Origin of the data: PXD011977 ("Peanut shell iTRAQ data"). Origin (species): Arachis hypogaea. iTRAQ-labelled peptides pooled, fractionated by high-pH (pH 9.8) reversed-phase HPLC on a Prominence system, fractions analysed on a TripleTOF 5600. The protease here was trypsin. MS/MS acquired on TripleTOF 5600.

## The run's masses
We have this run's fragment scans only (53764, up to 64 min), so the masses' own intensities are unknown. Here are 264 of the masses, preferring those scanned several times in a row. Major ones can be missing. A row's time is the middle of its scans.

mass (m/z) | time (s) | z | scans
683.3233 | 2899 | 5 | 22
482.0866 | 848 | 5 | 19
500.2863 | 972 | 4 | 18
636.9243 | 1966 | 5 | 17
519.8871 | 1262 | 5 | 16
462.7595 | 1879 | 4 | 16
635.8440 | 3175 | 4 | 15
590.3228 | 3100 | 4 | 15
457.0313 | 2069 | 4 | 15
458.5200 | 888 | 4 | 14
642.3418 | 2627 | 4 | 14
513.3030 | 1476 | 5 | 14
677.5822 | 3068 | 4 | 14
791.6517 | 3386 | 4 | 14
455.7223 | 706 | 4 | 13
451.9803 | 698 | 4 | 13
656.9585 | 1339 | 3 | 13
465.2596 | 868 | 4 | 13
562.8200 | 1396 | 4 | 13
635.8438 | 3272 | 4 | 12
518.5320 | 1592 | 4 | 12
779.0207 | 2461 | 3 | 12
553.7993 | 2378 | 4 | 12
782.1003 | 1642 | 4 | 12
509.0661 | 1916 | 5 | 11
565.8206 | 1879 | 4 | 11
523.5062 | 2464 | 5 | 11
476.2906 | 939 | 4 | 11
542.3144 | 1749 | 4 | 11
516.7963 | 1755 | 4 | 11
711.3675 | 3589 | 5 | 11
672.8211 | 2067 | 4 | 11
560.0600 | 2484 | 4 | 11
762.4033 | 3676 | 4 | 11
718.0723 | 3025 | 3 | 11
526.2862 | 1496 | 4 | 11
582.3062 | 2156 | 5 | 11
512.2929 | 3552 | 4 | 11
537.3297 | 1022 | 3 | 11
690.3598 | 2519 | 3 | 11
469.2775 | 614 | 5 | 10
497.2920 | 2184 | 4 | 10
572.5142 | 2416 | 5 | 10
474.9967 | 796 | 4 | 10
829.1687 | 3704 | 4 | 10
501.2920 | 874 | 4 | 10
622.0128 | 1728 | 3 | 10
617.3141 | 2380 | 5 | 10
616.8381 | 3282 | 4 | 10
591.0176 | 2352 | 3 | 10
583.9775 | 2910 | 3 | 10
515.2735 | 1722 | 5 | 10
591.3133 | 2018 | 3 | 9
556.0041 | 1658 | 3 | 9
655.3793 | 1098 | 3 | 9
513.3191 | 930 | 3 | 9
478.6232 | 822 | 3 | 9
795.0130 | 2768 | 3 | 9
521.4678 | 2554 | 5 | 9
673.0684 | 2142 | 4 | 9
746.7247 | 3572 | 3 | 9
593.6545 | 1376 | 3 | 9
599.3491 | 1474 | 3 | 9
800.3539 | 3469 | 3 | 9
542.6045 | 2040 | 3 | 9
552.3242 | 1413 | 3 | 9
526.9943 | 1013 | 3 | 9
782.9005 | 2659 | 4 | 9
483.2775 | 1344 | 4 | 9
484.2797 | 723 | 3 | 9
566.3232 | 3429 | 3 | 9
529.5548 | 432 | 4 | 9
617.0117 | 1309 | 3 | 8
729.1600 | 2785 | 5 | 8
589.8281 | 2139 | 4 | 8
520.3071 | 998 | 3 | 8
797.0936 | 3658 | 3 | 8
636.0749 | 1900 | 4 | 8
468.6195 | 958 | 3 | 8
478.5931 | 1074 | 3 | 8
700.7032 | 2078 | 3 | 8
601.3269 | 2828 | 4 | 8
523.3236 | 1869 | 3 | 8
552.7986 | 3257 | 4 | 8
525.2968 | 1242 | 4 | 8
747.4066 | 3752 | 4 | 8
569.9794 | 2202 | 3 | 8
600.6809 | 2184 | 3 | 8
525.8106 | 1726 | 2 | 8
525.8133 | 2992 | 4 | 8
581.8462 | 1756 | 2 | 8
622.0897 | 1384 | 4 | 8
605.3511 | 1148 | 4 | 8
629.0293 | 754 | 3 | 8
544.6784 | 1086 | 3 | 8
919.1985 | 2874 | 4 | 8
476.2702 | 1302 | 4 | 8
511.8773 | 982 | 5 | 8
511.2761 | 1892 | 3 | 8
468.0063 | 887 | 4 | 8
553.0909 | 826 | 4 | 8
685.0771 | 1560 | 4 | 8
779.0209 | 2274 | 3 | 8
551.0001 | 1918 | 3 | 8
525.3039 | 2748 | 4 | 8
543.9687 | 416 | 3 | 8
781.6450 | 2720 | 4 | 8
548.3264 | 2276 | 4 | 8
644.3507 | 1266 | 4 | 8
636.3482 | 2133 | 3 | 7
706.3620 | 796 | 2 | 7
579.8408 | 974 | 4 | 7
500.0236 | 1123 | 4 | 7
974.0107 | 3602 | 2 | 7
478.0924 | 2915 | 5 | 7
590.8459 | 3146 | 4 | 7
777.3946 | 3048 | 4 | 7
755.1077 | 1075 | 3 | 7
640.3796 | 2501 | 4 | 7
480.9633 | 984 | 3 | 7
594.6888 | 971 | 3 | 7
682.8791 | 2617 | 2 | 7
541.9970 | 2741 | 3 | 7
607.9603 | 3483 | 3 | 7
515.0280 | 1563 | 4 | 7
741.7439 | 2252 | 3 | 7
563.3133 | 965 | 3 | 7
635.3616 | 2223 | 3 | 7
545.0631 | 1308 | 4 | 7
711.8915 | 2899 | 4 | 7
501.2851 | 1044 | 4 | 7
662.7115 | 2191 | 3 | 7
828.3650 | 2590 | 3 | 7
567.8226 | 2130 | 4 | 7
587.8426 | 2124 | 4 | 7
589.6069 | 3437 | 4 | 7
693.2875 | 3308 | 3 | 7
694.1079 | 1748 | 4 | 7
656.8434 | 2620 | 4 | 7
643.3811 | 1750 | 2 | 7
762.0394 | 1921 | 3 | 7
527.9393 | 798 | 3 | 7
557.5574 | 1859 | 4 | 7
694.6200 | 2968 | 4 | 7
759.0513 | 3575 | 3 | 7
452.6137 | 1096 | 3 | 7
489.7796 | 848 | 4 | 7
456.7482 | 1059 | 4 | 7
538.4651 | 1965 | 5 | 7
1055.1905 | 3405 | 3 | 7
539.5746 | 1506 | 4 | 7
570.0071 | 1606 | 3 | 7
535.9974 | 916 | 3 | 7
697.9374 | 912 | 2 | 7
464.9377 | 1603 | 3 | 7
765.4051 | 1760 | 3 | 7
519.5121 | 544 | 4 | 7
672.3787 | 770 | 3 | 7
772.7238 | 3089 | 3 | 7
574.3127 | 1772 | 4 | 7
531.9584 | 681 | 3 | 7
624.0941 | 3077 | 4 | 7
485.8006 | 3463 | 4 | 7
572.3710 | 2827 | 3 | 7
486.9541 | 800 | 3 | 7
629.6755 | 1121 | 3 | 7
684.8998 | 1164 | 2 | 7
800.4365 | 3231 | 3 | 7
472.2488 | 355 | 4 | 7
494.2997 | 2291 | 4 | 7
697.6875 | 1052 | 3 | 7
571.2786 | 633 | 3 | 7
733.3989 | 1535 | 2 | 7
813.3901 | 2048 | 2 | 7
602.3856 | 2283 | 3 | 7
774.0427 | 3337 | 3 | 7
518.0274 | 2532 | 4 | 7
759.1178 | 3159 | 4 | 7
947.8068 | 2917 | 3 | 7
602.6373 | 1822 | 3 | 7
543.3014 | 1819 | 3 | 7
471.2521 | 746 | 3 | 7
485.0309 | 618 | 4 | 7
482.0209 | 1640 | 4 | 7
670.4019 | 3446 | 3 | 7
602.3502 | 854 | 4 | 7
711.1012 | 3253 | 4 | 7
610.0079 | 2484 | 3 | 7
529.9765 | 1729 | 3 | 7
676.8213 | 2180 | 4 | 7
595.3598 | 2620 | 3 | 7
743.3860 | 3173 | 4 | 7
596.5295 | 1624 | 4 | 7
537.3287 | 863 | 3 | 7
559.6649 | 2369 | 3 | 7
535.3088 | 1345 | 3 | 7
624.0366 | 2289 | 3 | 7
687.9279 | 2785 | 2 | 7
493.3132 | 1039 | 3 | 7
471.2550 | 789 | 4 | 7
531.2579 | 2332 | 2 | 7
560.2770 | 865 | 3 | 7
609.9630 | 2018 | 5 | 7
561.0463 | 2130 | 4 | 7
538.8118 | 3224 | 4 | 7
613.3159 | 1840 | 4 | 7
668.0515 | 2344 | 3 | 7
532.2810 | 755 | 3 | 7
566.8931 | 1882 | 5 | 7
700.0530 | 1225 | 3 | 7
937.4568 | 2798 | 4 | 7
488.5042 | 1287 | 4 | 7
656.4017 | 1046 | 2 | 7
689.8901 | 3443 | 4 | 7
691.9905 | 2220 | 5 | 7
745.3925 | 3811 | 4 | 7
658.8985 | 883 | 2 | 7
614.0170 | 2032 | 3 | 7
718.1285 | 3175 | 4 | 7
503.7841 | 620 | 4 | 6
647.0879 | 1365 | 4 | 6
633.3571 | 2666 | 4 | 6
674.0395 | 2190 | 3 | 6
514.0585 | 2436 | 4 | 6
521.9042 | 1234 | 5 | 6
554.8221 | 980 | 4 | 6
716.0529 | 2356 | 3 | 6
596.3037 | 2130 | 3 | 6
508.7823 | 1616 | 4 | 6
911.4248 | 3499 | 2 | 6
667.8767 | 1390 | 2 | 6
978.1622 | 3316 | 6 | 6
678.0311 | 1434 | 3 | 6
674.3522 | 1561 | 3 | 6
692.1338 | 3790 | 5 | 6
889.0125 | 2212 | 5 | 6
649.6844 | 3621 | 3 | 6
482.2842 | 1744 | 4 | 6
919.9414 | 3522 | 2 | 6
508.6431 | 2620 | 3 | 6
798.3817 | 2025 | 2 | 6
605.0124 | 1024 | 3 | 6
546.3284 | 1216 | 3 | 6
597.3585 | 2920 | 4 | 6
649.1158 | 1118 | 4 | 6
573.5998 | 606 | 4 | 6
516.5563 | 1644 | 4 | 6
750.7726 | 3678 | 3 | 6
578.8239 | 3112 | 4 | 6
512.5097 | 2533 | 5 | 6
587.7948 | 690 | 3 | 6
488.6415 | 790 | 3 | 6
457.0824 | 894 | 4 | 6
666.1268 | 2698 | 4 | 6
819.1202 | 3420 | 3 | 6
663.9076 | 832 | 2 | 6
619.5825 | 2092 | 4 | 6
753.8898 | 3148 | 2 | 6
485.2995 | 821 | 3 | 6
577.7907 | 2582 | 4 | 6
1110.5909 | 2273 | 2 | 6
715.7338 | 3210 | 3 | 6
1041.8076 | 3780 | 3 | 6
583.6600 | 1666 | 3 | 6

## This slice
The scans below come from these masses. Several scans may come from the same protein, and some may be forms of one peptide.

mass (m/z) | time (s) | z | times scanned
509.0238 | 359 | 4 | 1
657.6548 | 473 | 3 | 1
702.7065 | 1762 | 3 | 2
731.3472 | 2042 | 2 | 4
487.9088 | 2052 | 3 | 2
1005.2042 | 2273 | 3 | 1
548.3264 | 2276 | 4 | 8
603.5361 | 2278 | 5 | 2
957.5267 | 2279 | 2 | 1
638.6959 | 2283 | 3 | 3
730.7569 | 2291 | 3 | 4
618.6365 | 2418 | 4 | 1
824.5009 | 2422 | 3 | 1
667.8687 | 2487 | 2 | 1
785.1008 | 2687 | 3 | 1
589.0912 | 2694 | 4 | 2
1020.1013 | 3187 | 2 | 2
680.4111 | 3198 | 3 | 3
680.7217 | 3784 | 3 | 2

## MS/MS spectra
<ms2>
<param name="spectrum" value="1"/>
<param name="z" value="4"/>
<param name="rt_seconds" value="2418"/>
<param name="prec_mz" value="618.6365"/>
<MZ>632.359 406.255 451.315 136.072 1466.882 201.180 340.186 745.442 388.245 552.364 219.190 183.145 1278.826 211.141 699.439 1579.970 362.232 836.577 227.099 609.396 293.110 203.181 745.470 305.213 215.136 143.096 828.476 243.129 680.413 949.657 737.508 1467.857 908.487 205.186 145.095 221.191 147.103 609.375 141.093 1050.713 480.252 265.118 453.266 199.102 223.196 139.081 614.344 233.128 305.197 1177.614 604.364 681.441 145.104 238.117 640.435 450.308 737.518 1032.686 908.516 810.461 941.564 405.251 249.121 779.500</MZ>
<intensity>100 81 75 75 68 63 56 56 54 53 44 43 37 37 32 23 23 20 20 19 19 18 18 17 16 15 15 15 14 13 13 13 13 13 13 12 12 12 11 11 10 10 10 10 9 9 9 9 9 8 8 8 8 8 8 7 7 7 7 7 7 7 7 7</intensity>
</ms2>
Annotation: 451.32 -> y1 +K[iTRAQ8plex] | 552.36 -> y2 +T | 609.40 -> y3 +G | 305.20 -> y3++ | 680.41 -> y4 +A | 779.50 -> y5 +V | 737.51 -> b1 +[iTRAQ8plex]-K[iTRAQ8plex] | 836.58 -> b2 +V | 949.66 -> b3 +I | 1050.71 -> b4 +T | 1278.83 -> b6 +LD | 1466.88 -> b8 +MG | 1579.97 -> b9 +L | 1032.69 -> b4-H2O | 305.21 -> intact tag
Proposed peptide: [iTRAQ8plex]-K[iTRAQ8plex]VITLDMGLLVAGTK[iTRAQ8plex] [0.99]
Source protein: Clp R domain-containing protein (Ahy_A08g041178, A0A445C1V2)

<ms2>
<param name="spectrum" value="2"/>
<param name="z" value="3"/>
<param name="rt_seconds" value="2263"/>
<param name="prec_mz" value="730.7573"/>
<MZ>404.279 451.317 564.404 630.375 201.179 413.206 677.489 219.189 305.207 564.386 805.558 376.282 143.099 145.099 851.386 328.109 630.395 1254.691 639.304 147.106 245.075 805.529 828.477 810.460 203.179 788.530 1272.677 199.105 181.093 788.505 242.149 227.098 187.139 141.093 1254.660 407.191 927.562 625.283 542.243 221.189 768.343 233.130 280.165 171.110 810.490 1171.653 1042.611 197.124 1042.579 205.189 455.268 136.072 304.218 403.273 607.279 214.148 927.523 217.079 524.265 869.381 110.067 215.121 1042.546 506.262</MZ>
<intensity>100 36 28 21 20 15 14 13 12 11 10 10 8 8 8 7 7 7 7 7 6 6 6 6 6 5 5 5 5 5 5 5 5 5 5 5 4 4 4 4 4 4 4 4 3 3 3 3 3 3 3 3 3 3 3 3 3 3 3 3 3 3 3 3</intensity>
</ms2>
Annotation: 451.32 -> y1 +K[iTRAQ8plex] | 564.40 -> y2 +L | 677.49 -> y3 +I | 805.56 -> y4 +Q | 403.27 -> y4++ | 404.28 -> b1 +[iTRAQ8plex]-V | 630.38 -> b3 +PE | 828.48 -> b5 +PT | 927.56 -> b6 +V | 1042.58 -> b7 +D | 1272.68 -> b9 +ET | 788.53 -> y4-NH3 | 810.46 -> b5-H2O | 1254.66 -> b9-H2O | 376.28 -> a1 | 242.15 -> internal IQ | 413.21 -> internal PTVD | 639.30 -> internal PEPTVD
Proposed peptide: [iTRAQ8plex]-VPEPTVDETIQILK[iTRAQ8plex] [0.99]
Source protein: Clp R domain-containing protein (Ahy_A08g041178, A0A445C1V2)

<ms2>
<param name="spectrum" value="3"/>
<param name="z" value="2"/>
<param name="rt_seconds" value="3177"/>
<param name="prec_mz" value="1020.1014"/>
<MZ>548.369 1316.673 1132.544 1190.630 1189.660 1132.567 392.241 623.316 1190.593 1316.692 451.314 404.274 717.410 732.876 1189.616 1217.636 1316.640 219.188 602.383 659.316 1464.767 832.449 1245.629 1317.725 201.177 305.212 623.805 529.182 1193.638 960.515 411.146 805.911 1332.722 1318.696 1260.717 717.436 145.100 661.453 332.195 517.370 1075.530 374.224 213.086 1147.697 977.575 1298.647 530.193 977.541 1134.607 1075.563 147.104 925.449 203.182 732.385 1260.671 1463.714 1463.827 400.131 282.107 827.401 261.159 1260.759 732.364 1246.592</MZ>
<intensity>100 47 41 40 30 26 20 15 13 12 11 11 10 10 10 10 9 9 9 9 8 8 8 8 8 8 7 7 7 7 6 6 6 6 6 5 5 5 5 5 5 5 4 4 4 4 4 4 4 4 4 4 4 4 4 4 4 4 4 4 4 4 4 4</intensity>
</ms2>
Annotation: 451.31 -> y1 +K[iTRAQ8plex] | 404.27 -> b1 +[iTRAQ8plex]-V | 517.37 -> b2 +I | 977.58 -> b6 | 1260.76 -> b9 +GLL | 305.21 -> intact tag
Proposed peptide: [iTRAQ8plex]-VITLDMGLLVAGTK[iTRAQ8plex] [0.60]; alternatively something unlisted [0.40]
Source protein: Clp R domain-containing protein (Ahy_A08g041178, A0A445C1V2), if the peptide is right

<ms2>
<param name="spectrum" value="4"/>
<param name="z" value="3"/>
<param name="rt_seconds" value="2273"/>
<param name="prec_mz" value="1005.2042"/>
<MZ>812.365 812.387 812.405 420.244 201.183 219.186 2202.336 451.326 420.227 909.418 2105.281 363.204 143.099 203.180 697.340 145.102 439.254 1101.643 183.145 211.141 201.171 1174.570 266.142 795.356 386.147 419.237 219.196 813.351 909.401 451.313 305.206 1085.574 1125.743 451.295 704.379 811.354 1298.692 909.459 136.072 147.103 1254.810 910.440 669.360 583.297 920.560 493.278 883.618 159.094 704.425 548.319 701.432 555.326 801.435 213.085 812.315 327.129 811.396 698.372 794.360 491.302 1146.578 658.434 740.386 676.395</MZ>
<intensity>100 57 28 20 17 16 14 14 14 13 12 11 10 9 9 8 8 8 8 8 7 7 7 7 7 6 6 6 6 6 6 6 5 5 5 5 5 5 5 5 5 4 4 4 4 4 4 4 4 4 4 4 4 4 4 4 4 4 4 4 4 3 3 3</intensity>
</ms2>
Annotation: 451.31 -> y1 +K[iTRAQ8plex] | 883.62 -> y2 +K[iTRAQ8plex] | 1125.74 -> y4 +EL | 1254.81 -> y5 +E | 701.43 -> y6++ +F | 920.56 -> y10++ | 2105.28 -> y13 +PPA | 2202.34 -> y14 +P | 1101.64 -> y14++ | 420.24 -> b1 +[iTRAQ8plex]-D | 583.30 -> b2 +Y | 697.34 -> b3 +N | 812.37 -> b4 +D | 909.42 -> b5 +P | 1174.57 -> b8 +PPA | 794.36 -> b4-H2O | 795.36 -> b4-NH3 | 669.36 -> a3 | 1146.58 -> a8 | 327.13 -> internal NDP | 363.20 -> internal PPPA | 439.25 -> internal PLID
Proposed peptide: [iTRAQ8plex]-DYNDPPPAPLIDFEELK[iTRAQ8plex]K[iTRAQ8plex] [0.99]
Source protein: Aquaporin (Ahy_A08g039306, A0A445BVX6)

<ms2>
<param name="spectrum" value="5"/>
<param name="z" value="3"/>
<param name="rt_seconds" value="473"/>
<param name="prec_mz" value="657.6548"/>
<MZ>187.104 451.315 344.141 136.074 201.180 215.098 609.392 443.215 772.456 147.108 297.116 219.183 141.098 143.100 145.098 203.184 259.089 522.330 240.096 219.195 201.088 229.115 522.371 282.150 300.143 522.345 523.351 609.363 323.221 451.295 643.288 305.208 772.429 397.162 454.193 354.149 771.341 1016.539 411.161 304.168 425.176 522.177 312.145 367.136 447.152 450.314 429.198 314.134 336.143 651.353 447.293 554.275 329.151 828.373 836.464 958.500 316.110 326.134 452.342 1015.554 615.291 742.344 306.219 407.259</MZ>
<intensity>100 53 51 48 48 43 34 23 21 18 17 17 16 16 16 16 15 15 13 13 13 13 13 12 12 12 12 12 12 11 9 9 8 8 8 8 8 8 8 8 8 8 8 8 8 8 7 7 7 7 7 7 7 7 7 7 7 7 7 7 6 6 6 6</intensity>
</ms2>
Annotation: 451.32 -> y1 +K[iTRAQ8plex] | 522.35 -> y2 +A | 609.39 -> y3 +S | 772.46 -> y4 +Y | 958.50 -> y6 +GE | 1015.55 -> y7 +G | 215.10 -> b2 +DV | 344.14 -> b3 +E | 443.22 -> b4 +V | 643.29 -> b6 +AE | 771.34 -> b7 +Q | 828.37 -> b8 +G | 326.13 -> b3-H2O | 187.10 -> a2 | 615.29 -> a6 | 201.09 -> internal AE | 429.20 -> internal EVAE | 136.07 -> Imm-Y | 305.21 -> intact tag
Proposed peptide: DVEVAEQGQGGEYSAK[iTRAQ8plex] [0.99]
Source protein: Aquaporin (Ahy_A08g039306, A0A445BVX6)

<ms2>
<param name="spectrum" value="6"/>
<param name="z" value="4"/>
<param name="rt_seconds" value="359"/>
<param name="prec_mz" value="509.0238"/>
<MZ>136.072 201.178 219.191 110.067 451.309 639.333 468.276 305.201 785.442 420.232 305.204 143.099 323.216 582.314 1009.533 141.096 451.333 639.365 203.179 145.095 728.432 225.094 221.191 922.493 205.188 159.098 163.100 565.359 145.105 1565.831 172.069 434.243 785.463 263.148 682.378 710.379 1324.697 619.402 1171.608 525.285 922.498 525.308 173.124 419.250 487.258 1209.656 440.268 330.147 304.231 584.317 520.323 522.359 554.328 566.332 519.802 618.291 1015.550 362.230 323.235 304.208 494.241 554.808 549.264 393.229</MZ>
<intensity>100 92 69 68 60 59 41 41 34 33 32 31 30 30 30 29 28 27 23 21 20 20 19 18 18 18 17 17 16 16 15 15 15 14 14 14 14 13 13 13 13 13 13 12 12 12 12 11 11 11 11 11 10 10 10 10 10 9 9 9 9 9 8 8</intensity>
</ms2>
Annotation: 565.36 -> y2 +NK[iTRAQ8plex] | 728.43 -> y3 +Y | 785.44 -> y4 +G | 393.23 -> y4++ | 922.50 -> y5 +H | 1009.53 -> y6 +S | 554.81 -> y7++ +V | 1209.66 -> y8 +T | 468.28 -> b1 +[iTRAQ8plex]-Y | 582.31 -> b3 +GG | 639.33 -> b4 +G | 710.38 -> b5 +A | 554.33 -> a3 | 682.38 -> a5
Proposed peptide: [iTRAQ8plex]-YGGGANTVSHGYNK[iTRAQ8plex] [0.99]
Source protein: Aquaporin (Ahy_A08g039306, A0A445BVX6)

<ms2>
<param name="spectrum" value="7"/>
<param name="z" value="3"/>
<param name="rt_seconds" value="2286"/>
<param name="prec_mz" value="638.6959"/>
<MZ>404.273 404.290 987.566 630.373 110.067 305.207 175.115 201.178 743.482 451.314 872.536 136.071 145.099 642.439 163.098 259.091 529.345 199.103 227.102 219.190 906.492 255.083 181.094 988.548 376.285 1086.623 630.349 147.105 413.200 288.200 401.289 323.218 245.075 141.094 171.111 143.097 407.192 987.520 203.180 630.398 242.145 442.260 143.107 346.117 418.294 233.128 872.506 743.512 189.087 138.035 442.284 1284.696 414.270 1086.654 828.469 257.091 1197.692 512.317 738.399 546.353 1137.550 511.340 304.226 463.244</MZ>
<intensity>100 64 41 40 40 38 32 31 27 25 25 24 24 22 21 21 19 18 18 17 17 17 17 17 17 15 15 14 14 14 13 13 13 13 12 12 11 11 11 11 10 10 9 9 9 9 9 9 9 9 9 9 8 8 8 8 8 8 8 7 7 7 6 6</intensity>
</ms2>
Annotation: 175.12 -> y1 +R | 288.20 -> y2 +L | 401.29 -> y3 +I | 529.35 -> y4 +Q | 642.44 -> y5 +I | 743.48 -> y6 +T | 872.51 -> y7 +E | 987.57 -> y8 +D | 1086.62 -> y9 +V | 1284.70 -> y11 +PT | 404.27 -> b1 +[iTRAQ8plex]-V | 630.37 -> b3 +PE | 828.47 -> b5 +PT | 512.32 -> y4-NH3 | 376.29 -> a1 | 413.20 -> internal PTVD
Proposed peptide: [iTRAQ8plex]-VPEPTVDETIQILR [0.99]
Source protein: a variant or close relative of Clp R domain-containing protein (Ahy_A08g041178, A0A445C1V2)

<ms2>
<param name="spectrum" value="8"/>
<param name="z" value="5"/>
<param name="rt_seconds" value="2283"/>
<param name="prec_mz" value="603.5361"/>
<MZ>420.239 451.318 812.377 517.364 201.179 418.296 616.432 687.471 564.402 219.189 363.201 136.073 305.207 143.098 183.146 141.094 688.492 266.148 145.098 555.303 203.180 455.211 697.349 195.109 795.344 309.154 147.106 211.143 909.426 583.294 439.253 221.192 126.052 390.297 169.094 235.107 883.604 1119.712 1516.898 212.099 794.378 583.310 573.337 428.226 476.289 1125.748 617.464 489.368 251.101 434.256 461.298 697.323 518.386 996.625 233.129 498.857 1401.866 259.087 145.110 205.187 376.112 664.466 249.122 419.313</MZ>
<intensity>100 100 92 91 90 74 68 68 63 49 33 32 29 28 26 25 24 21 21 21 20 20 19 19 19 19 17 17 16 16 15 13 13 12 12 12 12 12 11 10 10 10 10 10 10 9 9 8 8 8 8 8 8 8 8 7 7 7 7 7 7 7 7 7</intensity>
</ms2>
The same neutral mass as scan 4, in a different charge state and at about the same time. The peaks in common include scan 4's b1, b2, b3, b4, b5, y1, y2 and y4.
Annotation: 451.32 -> y1 +K[iTRAQ8plex] | 883.60 -> y2 +K[iTRAQ8plex] | 498.86 -> y3++ +L | 1125.75 -> y4 +E | 1401.87 -> y6 +FE | 1516.90 -> y7 +D | 420.24 -> b1 +[iTRAQ8plex]-D | 583.31 -> b2 +Y | 697.35 -> b3 +N | 812.38 -> b4 +D | 909.43 -> b5 +P | 795.34 -> b4-NH3 | 555.30 -> a2 | 266.15 -> internal PPA | 363.20 -> internal PPPA | 476.29 -> internal PPAPL | 573.34 -> internal PPPAPL
Proposed peptide: [iTRAQ8plex]-DYNDPPPAPLIDFEELK[iTRAQ8plex]K[iTRAQ8plex] [0.99]
Source protein: Aquaporin (Ahy_A08g039306, A0A445BVX6)

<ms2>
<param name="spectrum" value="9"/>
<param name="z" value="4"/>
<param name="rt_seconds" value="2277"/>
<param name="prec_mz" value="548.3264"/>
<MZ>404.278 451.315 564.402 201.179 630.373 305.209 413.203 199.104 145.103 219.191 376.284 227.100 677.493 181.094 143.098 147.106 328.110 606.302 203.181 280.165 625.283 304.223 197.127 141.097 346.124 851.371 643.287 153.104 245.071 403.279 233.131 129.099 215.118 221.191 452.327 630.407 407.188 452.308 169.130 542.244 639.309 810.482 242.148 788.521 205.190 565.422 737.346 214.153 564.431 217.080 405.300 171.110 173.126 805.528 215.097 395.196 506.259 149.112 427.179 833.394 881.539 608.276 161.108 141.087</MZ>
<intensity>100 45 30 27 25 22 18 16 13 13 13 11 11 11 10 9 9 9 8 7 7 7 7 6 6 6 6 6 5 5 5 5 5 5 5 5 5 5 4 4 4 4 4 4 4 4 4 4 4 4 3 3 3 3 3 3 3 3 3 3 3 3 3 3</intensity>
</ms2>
Same neutral mass as scan 2, at another charge and at about the same time. Shared peaks include scan 2's b1, b3, y1, y2, y3 and y4++.
Annotation: 451.32 -> y1 +K[iTRAQ8plex] | 564.40 -> y2 +L | 677.49 -> y3 +I | 403.28 -> y4++ +Q | 404.28 -> b1 +[iTRAQ8plex]-V | 630.37 -> b3 +PE | 788.52 -> y4-NH3 | 810.48 -> b5-H2O | 376.28 -> a1 | 328.11 -> internal DET-H2O | 346.12 -> internal DET | 413.20 -> internal PTVD | 542.24 -> internal PTVDE | 643.29 -> internal PTVDET
Proposed peptide: [iTRAQ8plex]-VPEPTVDETIQILK[iTRAQ8plex] [0.90]
Source protein: Clp R domain-containing protein (Ahy_A08g041178, A0A445C1V2)

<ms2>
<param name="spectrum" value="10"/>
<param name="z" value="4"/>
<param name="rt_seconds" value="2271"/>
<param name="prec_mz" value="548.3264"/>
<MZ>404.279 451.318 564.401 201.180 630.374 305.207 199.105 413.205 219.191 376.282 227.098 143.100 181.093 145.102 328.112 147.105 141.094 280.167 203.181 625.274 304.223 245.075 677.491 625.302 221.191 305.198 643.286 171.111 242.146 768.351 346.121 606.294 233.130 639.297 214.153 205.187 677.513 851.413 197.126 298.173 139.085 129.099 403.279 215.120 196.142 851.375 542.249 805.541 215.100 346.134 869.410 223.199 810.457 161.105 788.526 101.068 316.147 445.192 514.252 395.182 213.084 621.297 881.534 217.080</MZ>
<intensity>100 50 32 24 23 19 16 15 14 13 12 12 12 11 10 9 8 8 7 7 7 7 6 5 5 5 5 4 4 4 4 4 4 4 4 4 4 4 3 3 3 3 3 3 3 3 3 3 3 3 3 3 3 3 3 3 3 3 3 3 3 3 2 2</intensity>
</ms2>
The same precursor as scan 9 and at about the same time. Shared peaks include scan 9's b1, b3, y1, y2, y3 and y4++.
Annotation: 451.32 -> y1 +K[iTRAQ8plex] | 564.40 -> y2 +L | 677.49 -> y3 +I | 805.54 -> y4 +Q | 403.28 -> y4++ | 404.28 -> b1 +[iTRAQ8plex]-V | 630.37 -> b3 +PE | 788.53 -> y4-NH3 | 810.46 -> b5-H2O | 376.28 -> a1 | 215.10 -> internal VD | 217.08 -> internal DE-CO | 245.08 -> internal DE | 316.15 -> internal TVD | 328.11 -> internal DET-H2O | 346.12 -> internal DET | 413.21 -> internal PTVD | 445.19 -> internal TVDE | 542.25 -> internal PTVDE | 639.30 -> internal PEPTVD
Proposed peptide: [iTRAQ8plex]-VPEPTVDETIQILK[iTRAQ8plex] [0.90]
Source protein: Clp R domain-containing protein (Ahy_A08g041178, A0A445C1V2)

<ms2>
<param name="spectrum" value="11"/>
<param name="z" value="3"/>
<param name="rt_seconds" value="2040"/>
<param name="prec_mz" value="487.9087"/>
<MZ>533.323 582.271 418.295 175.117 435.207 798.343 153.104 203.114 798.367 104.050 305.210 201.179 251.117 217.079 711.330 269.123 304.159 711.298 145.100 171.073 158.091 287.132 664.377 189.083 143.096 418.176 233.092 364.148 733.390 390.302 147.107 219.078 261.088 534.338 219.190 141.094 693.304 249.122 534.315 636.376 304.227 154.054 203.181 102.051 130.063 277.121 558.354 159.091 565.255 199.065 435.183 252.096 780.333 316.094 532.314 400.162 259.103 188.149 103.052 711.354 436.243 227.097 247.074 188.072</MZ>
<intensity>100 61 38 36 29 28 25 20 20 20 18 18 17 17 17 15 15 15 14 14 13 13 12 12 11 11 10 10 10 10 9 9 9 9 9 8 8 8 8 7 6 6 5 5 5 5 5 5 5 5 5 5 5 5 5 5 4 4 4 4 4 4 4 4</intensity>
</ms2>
Annotation: 175.12 -> y1 +R | 304.16 -> y2 +E | 435.21 -> y3 +M | 582.27 -> y4 +F | 798.34 -> y6 +SE | 418.30 -> b1 +[iTRAQ8plex]-L | 533.32 -> b2 +D | 664.38 -> b3 +M | 158.09 -> y1-NH3 | 287.13 -> y2-NH3 | 418.18 -> y3-NH3 | 565.26 -> y4-NH3 | 693.30 -> y5-H2O | 780.33 -> y6-H2O | 733.39 -> b4-H2O | 390.30 -> a1 | 636.38 -> a3 | 217.08 -> internal SE | 219.08 -> internal MS | 247.07 -> internal DM | 261.09 -> internal ME | 364.15 -> internal SEF | 305.21 -> intact tag
Proposed peptide: [iTRAQ8plex]-LDMSEFMER [0.99]
Source protein: Clp R domain-containing protein (Ahy_A08g041178, A0A445C1V2)

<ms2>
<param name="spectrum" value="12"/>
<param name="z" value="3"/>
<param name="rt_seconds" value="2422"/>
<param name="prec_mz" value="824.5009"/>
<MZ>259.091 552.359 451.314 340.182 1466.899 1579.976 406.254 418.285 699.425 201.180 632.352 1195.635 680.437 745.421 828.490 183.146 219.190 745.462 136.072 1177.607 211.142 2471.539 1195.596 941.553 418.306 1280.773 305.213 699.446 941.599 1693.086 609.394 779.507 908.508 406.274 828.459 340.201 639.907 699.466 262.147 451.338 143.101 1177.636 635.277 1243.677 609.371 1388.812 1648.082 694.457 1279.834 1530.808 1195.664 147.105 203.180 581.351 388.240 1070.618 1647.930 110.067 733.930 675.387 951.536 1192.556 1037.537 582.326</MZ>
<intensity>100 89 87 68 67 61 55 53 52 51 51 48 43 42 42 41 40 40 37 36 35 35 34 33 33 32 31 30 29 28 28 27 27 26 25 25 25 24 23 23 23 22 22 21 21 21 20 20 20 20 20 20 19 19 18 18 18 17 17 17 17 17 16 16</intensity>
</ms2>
Same neutral mass as scan 1, at another charge and at about the same time. Shared peaks include that scan's b8, b9, y1, y2, y3 and y5.
Annotation: 451.31 -> y1 +K[iTRAQ8plex] | 552.36 -> y2 +T | 609.39 -> y3 +G | 680.44 -> y4 +A | 779.51 -> y5 +V | 639.91 -> b6++ | 1466.90 -> b8 +MG | 1579.98 -> b9 +L | 1693.09 -> b10 +L | 305.21 -> intact tag
Proposed peptide: [iTRAQ8plex]-K[iTRAQ8plex]VITLDMGLLVAGTK[iTRAQ8plex] [0.99]
Source protein: Clp R domain-containing protein (Ahy_A08g041178, A0A445C1V2)

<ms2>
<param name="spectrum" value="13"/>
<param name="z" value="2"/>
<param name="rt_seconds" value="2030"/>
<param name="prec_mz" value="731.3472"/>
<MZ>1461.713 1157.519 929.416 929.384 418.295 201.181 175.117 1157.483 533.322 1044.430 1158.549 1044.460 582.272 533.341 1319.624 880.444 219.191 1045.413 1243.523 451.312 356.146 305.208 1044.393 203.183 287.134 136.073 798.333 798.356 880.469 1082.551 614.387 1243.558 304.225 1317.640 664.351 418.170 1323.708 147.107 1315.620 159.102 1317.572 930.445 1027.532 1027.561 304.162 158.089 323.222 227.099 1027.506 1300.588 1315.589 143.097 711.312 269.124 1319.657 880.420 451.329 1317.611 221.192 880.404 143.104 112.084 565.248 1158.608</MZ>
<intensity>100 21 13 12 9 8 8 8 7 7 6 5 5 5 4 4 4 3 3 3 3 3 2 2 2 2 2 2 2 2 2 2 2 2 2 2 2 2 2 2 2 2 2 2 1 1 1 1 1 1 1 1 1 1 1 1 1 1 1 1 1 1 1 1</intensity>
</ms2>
The same neutral mass as scan 11, at another charge and at about the same time. Recurring here: that scan's b1, b2, y1, y2, y4 and y6.
Annotation: 175.12 -> y1 +R | 304.16 -> y2 +E | 582.27 -> y4 +FM | 711.31 -> y5 +E | 798.36 -> y6 +S | 929.38 -> y7 +M | 418.30 -> b1 +[iTRAQ8plex]-L | 533.32 -> b2 +D | 880.44 -> b5 +MSE | 1027.51 -> b6 +F | 1158.55 -> b7 +M | 287.13 -> y2-NH3 | 418.17 -> y3-NH3 | 565.25 -> y4-NH3
Proposed peptide: [iTRAQ8plex]-LDMSEFMER [0.99]
Source protein: Clp R domain-containing protein (Ahy_A08g041178, A0A445C1V2)

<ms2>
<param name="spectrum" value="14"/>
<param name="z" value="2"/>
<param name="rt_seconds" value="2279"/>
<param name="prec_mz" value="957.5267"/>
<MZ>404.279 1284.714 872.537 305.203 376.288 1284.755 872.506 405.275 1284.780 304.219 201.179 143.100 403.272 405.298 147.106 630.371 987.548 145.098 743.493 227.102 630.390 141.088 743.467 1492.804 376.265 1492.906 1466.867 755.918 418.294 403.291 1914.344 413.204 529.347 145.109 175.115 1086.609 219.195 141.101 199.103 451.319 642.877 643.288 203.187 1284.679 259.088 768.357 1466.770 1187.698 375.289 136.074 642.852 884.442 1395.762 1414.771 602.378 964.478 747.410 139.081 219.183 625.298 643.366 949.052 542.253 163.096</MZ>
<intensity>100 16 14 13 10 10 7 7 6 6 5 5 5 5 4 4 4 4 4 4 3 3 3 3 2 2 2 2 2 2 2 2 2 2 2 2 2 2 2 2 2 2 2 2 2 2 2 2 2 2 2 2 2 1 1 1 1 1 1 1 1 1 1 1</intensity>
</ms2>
Same neutral mass as scan 7, in a different charge state and at about the same time. Shared peaks include scan 7's b3, y1, y4, y6, y7, y8, y9 and y11.
Annotation: 175.12 -> y1 +R | 529.35 -> y4 +QIL | 743.47 -> y6 +TI | 872.51 -> y7 +E | 987.55 -> y8 +D | 1086.61 -> y9 +V | 1284.71 -> y11 +PT | 642.85 -> y11++ | 755.92 -> y13++ +PE | 404.28 -> b1 +[iTRAQ8plex]-V | 630.37 -> b3 +PE | 1395.76 -> y12-H2O | 1492.80 -> y13-H2O | 747.41 -> y13-NH3++ | 376.29 -> a1 | 602.38 -> a3 | 949.05 -> prec-NH3++ | 227.10 -> internal PE | 643.29 -> internal PTVDET
Proposed peptide: [iTRAQ8plex]-VPEPTVDETIQILR [0.95]
Source protein: a variant or close relative of Clp R domain-containing protein (Ahy_A08g041178, A0A445C1V2)

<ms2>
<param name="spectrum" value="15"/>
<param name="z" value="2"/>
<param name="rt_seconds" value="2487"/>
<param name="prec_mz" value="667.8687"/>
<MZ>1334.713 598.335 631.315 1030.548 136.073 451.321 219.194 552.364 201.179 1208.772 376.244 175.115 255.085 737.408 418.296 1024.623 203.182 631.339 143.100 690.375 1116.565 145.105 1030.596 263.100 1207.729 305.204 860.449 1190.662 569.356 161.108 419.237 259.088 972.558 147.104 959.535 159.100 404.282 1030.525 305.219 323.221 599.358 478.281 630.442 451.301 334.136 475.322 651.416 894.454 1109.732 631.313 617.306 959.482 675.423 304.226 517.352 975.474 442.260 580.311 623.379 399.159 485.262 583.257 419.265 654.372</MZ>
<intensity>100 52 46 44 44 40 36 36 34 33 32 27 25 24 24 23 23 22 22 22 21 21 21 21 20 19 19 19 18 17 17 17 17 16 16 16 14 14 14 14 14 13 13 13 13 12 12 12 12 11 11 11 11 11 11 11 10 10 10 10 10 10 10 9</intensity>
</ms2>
Annotation: 175.12 -> y1 +R | 598.34 -> y4 +LYF | 959.48 -> y7 +VFD | 376.24 -> b1 +[iTRAQ8plex]-A | 475.32 -> b2 +V | 737.41 -> b4 +FD | 136.07 -> Imm-Y
Proposed peptide: [iTRAQ8plex]-AVFDLYFR [0.85]; alternatively something unlisted [0.15]
Source protein: Nicotinate phosphoribosyltransferase (Ahy_A01g003656, A0A445ETV9)

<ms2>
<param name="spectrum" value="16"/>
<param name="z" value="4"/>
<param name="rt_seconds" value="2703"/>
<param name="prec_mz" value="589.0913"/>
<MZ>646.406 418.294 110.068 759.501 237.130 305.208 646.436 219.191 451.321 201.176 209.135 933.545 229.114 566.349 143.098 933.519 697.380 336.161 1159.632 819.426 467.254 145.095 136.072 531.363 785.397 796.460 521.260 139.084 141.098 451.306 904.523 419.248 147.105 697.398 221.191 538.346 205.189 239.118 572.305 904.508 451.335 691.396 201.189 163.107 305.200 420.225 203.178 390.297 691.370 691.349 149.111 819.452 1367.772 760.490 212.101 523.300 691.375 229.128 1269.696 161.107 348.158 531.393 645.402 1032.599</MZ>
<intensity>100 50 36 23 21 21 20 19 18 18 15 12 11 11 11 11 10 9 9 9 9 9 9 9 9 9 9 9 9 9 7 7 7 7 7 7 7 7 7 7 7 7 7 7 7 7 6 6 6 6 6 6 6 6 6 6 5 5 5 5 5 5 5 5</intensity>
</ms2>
Annotation: 451.32 -> y1 +K[iTRAQ8plex] | 566.35 -> y2 +D | 697.38 -> y3 +M | 796.46 -> y4 +V | 933.52 -> y5 +H | 467.25 -> y5++ | 1032.60 -> y6 +V | 1367.77 -> y9 +PTH | 418.29 -> b1 +[iTRAQ8plex]-I | 531.39 -> b2 +L | 646.41 -> b3 +D | 759.50 -> b4 +L | 390.30 -> a1
Proposed peptide: [iTRAQ8plex]-ILDLLNPTHVHVMDK[iTRAQ8plex] [0.99]
Source protein: ABC transporter domain-containing protein (Ahy_B03g064546, A0A444ZZT3)

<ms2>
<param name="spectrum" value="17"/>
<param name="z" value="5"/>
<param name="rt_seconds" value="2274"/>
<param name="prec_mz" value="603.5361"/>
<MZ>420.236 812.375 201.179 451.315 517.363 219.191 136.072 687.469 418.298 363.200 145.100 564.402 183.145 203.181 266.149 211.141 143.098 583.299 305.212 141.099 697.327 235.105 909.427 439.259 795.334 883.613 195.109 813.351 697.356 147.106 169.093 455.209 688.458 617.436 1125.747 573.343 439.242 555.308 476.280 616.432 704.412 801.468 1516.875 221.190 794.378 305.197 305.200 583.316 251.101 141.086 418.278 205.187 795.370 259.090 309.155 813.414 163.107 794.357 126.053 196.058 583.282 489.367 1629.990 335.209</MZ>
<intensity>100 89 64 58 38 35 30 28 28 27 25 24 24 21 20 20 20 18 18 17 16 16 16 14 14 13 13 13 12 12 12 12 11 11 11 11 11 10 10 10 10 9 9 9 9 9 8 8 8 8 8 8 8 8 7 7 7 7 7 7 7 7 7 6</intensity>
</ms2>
Same precursor as scan 8 and at about the same time. Shared peaks include scan 8's b2, b3, b4, b5, y1, y2, y4 and y7.
Annotation: 451.32 -> y1 +K[iTRAQ8plex] | 883.61 -> y2 +K[iTRAQ8plex] | 1125.75 -> y4 +EL | 1516.88 -> y7 +DFE | 1629.99 -> y8 +I | 420.24 -> b1 +[iTRAQ8plex]-D | 583.30 -> b2 +Y | 697.36 -> b3 +N | 812.38 -> b4 +D | 909.43 -> b5 +P | 794.36 -> b4-H2O | 795.33 -> b4-NH3 | 555.31 -> a2 | 266.15 -> internal PPA | 363.20 -> internal PPPA | 305.21 -> intact tag
Proposed peptide: [iTRAQ8plex]-DYNDPPPAPLIDFEELK[iTRAQ8plex]K[iTRAQ8plex] [0.99]
Source protein: Aquaporin (Ahy_A08g039306, A0A445BVX6)

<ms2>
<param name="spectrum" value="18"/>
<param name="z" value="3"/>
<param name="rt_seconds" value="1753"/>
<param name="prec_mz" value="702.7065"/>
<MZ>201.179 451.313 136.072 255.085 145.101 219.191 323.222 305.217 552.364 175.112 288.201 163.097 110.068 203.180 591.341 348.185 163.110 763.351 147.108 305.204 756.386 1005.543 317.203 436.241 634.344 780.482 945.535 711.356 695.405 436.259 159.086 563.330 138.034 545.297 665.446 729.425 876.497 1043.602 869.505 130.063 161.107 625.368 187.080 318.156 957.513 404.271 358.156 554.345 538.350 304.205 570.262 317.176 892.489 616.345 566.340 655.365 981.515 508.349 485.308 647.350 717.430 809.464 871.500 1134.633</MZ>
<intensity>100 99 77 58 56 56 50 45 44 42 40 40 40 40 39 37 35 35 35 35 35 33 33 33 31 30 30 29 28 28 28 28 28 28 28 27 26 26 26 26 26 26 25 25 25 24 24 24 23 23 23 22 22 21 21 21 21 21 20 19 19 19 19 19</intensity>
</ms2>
Annotation: 451.31 -> y1 +K[iTRAQ8plex] | 552.36 -> y2 +T | 665.45 -> y3 +L | 780.48 -> y4 +N[Deamidated] | 436.26 -> b1 +[iTRAQ8plex]-M | 634.34 -> b3 +PT | 876.50 -> b5 +LE | 616.35 -> b3-H2O | 729.43 -> b4-H2O
Proposed peptide: [iTRAQ8plex]-MPTLEEYGTN[Deamidated]LTK[iTRAQ8plex] [0.85]; alternatively [iTRAQ8plex]-MPTLEEYGTNLTK[iTRAQ8plex] picked at isotope +1 [0.15]
The extra dalton could be deamidation or an isotope peak.
Source protein: Clp R domain-containing protein (Ahy_A08g041178, A0A445C1V2)

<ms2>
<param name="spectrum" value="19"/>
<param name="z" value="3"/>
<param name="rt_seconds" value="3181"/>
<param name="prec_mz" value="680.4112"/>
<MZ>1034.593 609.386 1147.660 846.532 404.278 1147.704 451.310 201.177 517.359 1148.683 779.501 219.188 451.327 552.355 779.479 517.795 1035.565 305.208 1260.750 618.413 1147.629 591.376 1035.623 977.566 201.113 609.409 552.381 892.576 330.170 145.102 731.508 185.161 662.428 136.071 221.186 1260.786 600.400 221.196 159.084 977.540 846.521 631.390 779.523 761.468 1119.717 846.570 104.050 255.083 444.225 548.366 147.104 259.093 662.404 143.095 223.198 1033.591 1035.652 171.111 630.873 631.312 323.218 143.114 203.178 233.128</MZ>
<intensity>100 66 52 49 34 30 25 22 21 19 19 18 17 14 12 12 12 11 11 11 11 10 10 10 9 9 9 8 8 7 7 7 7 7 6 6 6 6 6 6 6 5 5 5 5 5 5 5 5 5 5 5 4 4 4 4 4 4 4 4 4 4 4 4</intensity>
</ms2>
Relative to scan 12, this peptide measures about 432.27 Da lighter. The peaks in common include that scan's y1, y3 and y5.
Annotation: 451.31 -> y1 +K[iTRAQ8plex] | 609.39 -> y3 +GT | 779.50 -> y5 +VA | 892.58 -> y6 +L | 404.28 -> b1 +[iTRAQ8plex]-V | 517.36 -> b2 +I | 618.41 -> b3 +T | 731.51 -> b4 +L | 846.52 -> b5 +D | 977.57 -> b6 +M | 1034.59 -> b7 +G | 1147.66 -> b8 +L | 1260.75 -> b9 +L | 591.38 -> y3-H2O | 662.40 -> y4-H2O | 761.47 -> y5-H2O | 600.40 -> b3-H2O | 171.11 -> internal GL | 104.05 -> Imm-M
Proposed peptide: [iTRAQ8plex]-VITLDMGLLVAGTK[iTRAQ8plex] [0.99]
Source protein: Clp R domain-containing protein (Ahy_A08g041178, A0A445C1V2)

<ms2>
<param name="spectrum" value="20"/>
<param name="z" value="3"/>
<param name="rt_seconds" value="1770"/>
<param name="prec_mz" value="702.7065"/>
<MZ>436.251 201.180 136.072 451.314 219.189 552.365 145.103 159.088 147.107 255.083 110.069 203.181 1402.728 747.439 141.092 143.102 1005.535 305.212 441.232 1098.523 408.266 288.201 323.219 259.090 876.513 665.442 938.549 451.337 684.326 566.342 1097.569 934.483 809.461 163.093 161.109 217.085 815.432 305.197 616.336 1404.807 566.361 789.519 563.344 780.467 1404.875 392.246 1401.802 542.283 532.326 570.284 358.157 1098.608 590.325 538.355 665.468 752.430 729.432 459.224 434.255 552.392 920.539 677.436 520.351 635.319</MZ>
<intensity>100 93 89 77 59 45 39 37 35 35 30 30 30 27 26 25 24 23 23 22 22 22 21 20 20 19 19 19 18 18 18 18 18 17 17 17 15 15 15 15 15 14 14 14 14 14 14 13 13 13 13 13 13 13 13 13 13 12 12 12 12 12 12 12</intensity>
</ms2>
The same precursor as scan 18 and at about the same time. Shared peaks include scan 18's b1, y1, y2, y3 and y4.
Annotation: 451.31 -> y1 +K[iTRAQ8plex] | 552.37 -> y2 +T | 665.44 -> y3 +L | 780.47 -> y4 +N[Deamidated] | 938.55 -> y6 +GT | 436.25 -> b1 +[iTRAQ8plex]-M | 747.44 -> b4 +PTL | 1005.54 -> b6 +EE | 920.54 -> y6-H2O | 616.34 -> b3-H2O | 729.43 -> b4-H2O | 408.27 -> a1 | 441.23 -> internal PTLE | 305.21 -> intact tag
Proposed peptide: [iTRAQ8plex]-MPTLEEYGTN[Deamidated]LTK[iTRAQ8plex] [0.98]
Source protein: Clp R domain-containing protein (Ahy_A08g041178, A0A445C1V2)

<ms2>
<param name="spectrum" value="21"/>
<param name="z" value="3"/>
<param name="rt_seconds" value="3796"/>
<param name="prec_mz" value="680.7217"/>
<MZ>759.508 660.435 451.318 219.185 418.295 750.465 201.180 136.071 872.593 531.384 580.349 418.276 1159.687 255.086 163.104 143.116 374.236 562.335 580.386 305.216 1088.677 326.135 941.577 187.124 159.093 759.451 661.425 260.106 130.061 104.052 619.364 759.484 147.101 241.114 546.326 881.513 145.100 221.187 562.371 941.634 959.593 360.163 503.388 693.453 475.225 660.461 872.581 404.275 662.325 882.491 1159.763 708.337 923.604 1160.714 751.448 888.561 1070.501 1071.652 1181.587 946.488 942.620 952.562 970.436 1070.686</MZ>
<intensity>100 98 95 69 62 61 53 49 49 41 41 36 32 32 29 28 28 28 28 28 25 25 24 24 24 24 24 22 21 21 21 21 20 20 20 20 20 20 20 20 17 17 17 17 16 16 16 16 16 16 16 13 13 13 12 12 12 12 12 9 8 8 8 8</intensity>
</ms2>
Annotation: 451.32 -> y1 +K[iTRAQ8plex] | 693.45 -> y3 +LE | 750.47 -> y4 +G | 881.51 -> y5 +M | 952.56 -> y6 +A | 418.30 -> b1 +[iTRAQ8plex]-L | 531.38 -> b2 +L | 660.44 -> b3 +E | 759.48 -> b4 +V | 872.58 -> b5 +L | 959.59 -> b6 +S | 1159.69 -> b8 +EA | 503.39 -> a2 | 260.11 -> internal AMG | 104.05 -> Imm-M | 305.22 -> intact tag
Proposed peptide: [iTRAQ8plex]-LLEVLSEAMGLEK[iTRAQ8plex] [0.99]
Source protein: Naringenin,2-oxoglutarate 3-dioxygenase (Ahy_A01g003995, A0A445EUG6)

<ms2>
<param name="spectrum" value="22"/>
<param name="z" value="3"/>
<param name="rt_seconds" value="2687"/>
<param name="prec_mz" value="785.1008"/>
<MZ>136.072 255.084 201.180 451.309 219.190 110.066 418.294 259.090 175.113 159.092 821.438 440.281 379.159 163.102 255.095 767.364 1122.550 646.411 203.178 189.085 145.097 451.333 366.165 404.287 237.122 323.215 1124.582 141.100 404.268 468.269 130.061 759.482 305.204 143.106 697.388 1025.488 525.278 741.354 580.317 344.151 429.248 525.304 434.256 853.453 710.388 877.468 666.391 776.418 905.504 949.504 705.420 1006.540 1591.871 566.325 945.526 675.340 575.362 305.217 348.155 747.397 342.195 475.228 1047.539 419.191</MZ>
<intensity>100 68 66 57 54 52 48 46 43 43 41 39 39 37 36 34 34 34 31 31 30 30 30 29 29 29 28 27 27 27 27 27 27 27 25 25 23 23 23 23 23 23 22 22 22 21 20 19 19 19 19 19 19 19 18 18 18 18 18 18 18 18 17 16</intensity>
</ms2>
Annotation: 697.39 -> y3 +MDK[iTRAQ8plex] | 418.29 -> b1 +[iTRAQ8plex]-I | 646.41 -> b3 +LD | 759.48 -> b4 +L
Proposed peptide: [iTRAQ8plex]-ILDLLNPTHVHVMDK[iTRAQ8plex] [0.50]; alternatively [iTRAQ8plex]-VNLSSIRC[Carbamidomethyl]PK[iTRAQ8plex]M[Oxidation]GNPR [0.05]; alternatively something unlisted [0.45]
More than one sequence is compatible with the scan.
Source protein: ABC transporter domain-containing protein (Ahy_B03g064546, A0A444ZZT3), if the peptide is right

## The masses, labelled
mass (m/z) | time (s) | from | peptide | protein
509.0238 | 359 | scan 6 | [iTRAQ8plex]-YGGGANTVSHGYNK[iTRAQ8plex] | Aquaporin (A0A445BVX6)
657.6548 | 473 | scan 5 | DVEVAEQGQGGEYSAK[iTRAQ8plex] | Aquaporin (A0A445BVX6)
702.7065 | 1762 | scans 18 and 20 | [iTRAQ8plex]-MPTLEEYGTN[Deamidated]LTK[iTRAQ8plex] | Clp R domain-containing protein (A0A445C1V2)
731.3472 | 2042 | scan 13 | [iTRAQ8plex]-LDMSEFMER | Clp R domain-containing protein (A0A445C1V2)
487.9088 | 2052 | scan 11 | [iTRAQ8plex]-LDMSEFMER | Clp R domain-containing protein (A0A445C1V2)
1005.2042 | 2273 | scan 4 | [iTRAQ8plex]-DYNDPPPAPLIDFEELK[iTRAQ8plex]K[iTRAQ8plex] | Aquaporin (A0A445BVX6)
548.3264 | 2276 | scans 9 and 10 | [iTRAQ8plex]-VPEPTVDETIQILK[iTRAQ8plex] | Clp R domain-containing protein (A0A445C1V2)
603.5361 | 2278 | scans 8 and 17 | [iTRAQ8plex]-DYNDPPPAPLIDFEELK[iTRAQ8plex]K[iTRAQ8plex] | Aquaporin (A0A445BVX6)
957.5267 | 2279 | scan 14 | [iTRAQ8plex]-VPEPTVDETIQILR | a variant or close relative of Clp R domain-containing protein (A0A445C1V2)
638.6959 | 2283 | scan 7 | [iTRAQ8plex]-VPEPTVDETIQILR | a variant or close relative of Clp R domain-containing protein (A0A445C1V2)
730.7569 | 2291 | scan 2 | [iTRAQ8plex]-VPEPTVDETIQILK[iTRAQ8plex] | Clp R domain-containing protein (A0A445C1V2)
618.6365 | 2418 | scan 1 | [iTRAQ8plex]-K[iTRAQ8plex]VITLDMGLLVAGTK[iTRAQ8plex] | Clp R domain-containing protein (A0A445C1V2)
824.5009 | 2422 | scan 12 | [iTRAQ8plex]-K[iTRAQ8plex]VITLDMGLLVAGTK[iTRAQ8plex] | Clp R domain-containing protein (A0A445C1V2)
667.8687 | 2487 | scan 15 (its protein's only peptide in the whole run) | [iTRAQ8plex]-AVFDLYFR | Nicotinate phosphoribosyltransferase (A0A445ETV9) (rests on one peptide)
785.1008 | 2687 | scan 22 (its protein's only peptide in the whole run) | [iTRAQ8plex]-ILDLLNPTHVHVMDK[iTRAQ8plex] (only a guess) | ABC transporter domain-containing protein (A0A444ZZT3), if the peptide is right (rests on one peptide)
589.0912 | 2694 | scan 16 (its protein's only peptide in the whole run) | [iTRAQ8plex]-ILDLLNPTHVHVMDK[iTRAQ8plex] | ABC transporter domain-containing protein (A0A444ZZT3) (rests on one peptide)
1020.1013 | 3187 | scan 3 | [iTRAQ8plex]-VITLDMGLLVAGTK[iTRAQ8plex] (uncertain) | Clp R domain-containing protein (A0A445C1V2), if the peptide is right
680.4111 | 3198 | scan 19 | [iTRAQ8plex]-VITLDMGLLVAGTK[iTRAQ8plex] | Clp R domain-containing protein (A0A445C1V2)
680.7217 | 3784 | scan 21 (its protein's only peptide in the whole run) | [iTRAQ8plex]-LLEVLSEAMGLEK[iTRAQ8plex] | Naringenin,2-oxoglutarate 3-dioxygenase (A0A445EUG6) (rests on one peptide)

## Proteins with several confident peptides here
- Scans 1, 2, 7, 9, 10, 11, 12, 13, 14, 18, 19 and 20: 6 peptides of Clp R domain-containing protein (Ahy_A08g041178, A0A445C1V2) or of its close relatives. Scan 3 may belong here too.
- Scans 4, 5, 6, 8 and 17: 3 peptides of Aquaporin (Ahy_A08g039306, A0A445BVX6). These scans cover residues 4-37 and 158-171 of its 289 residues.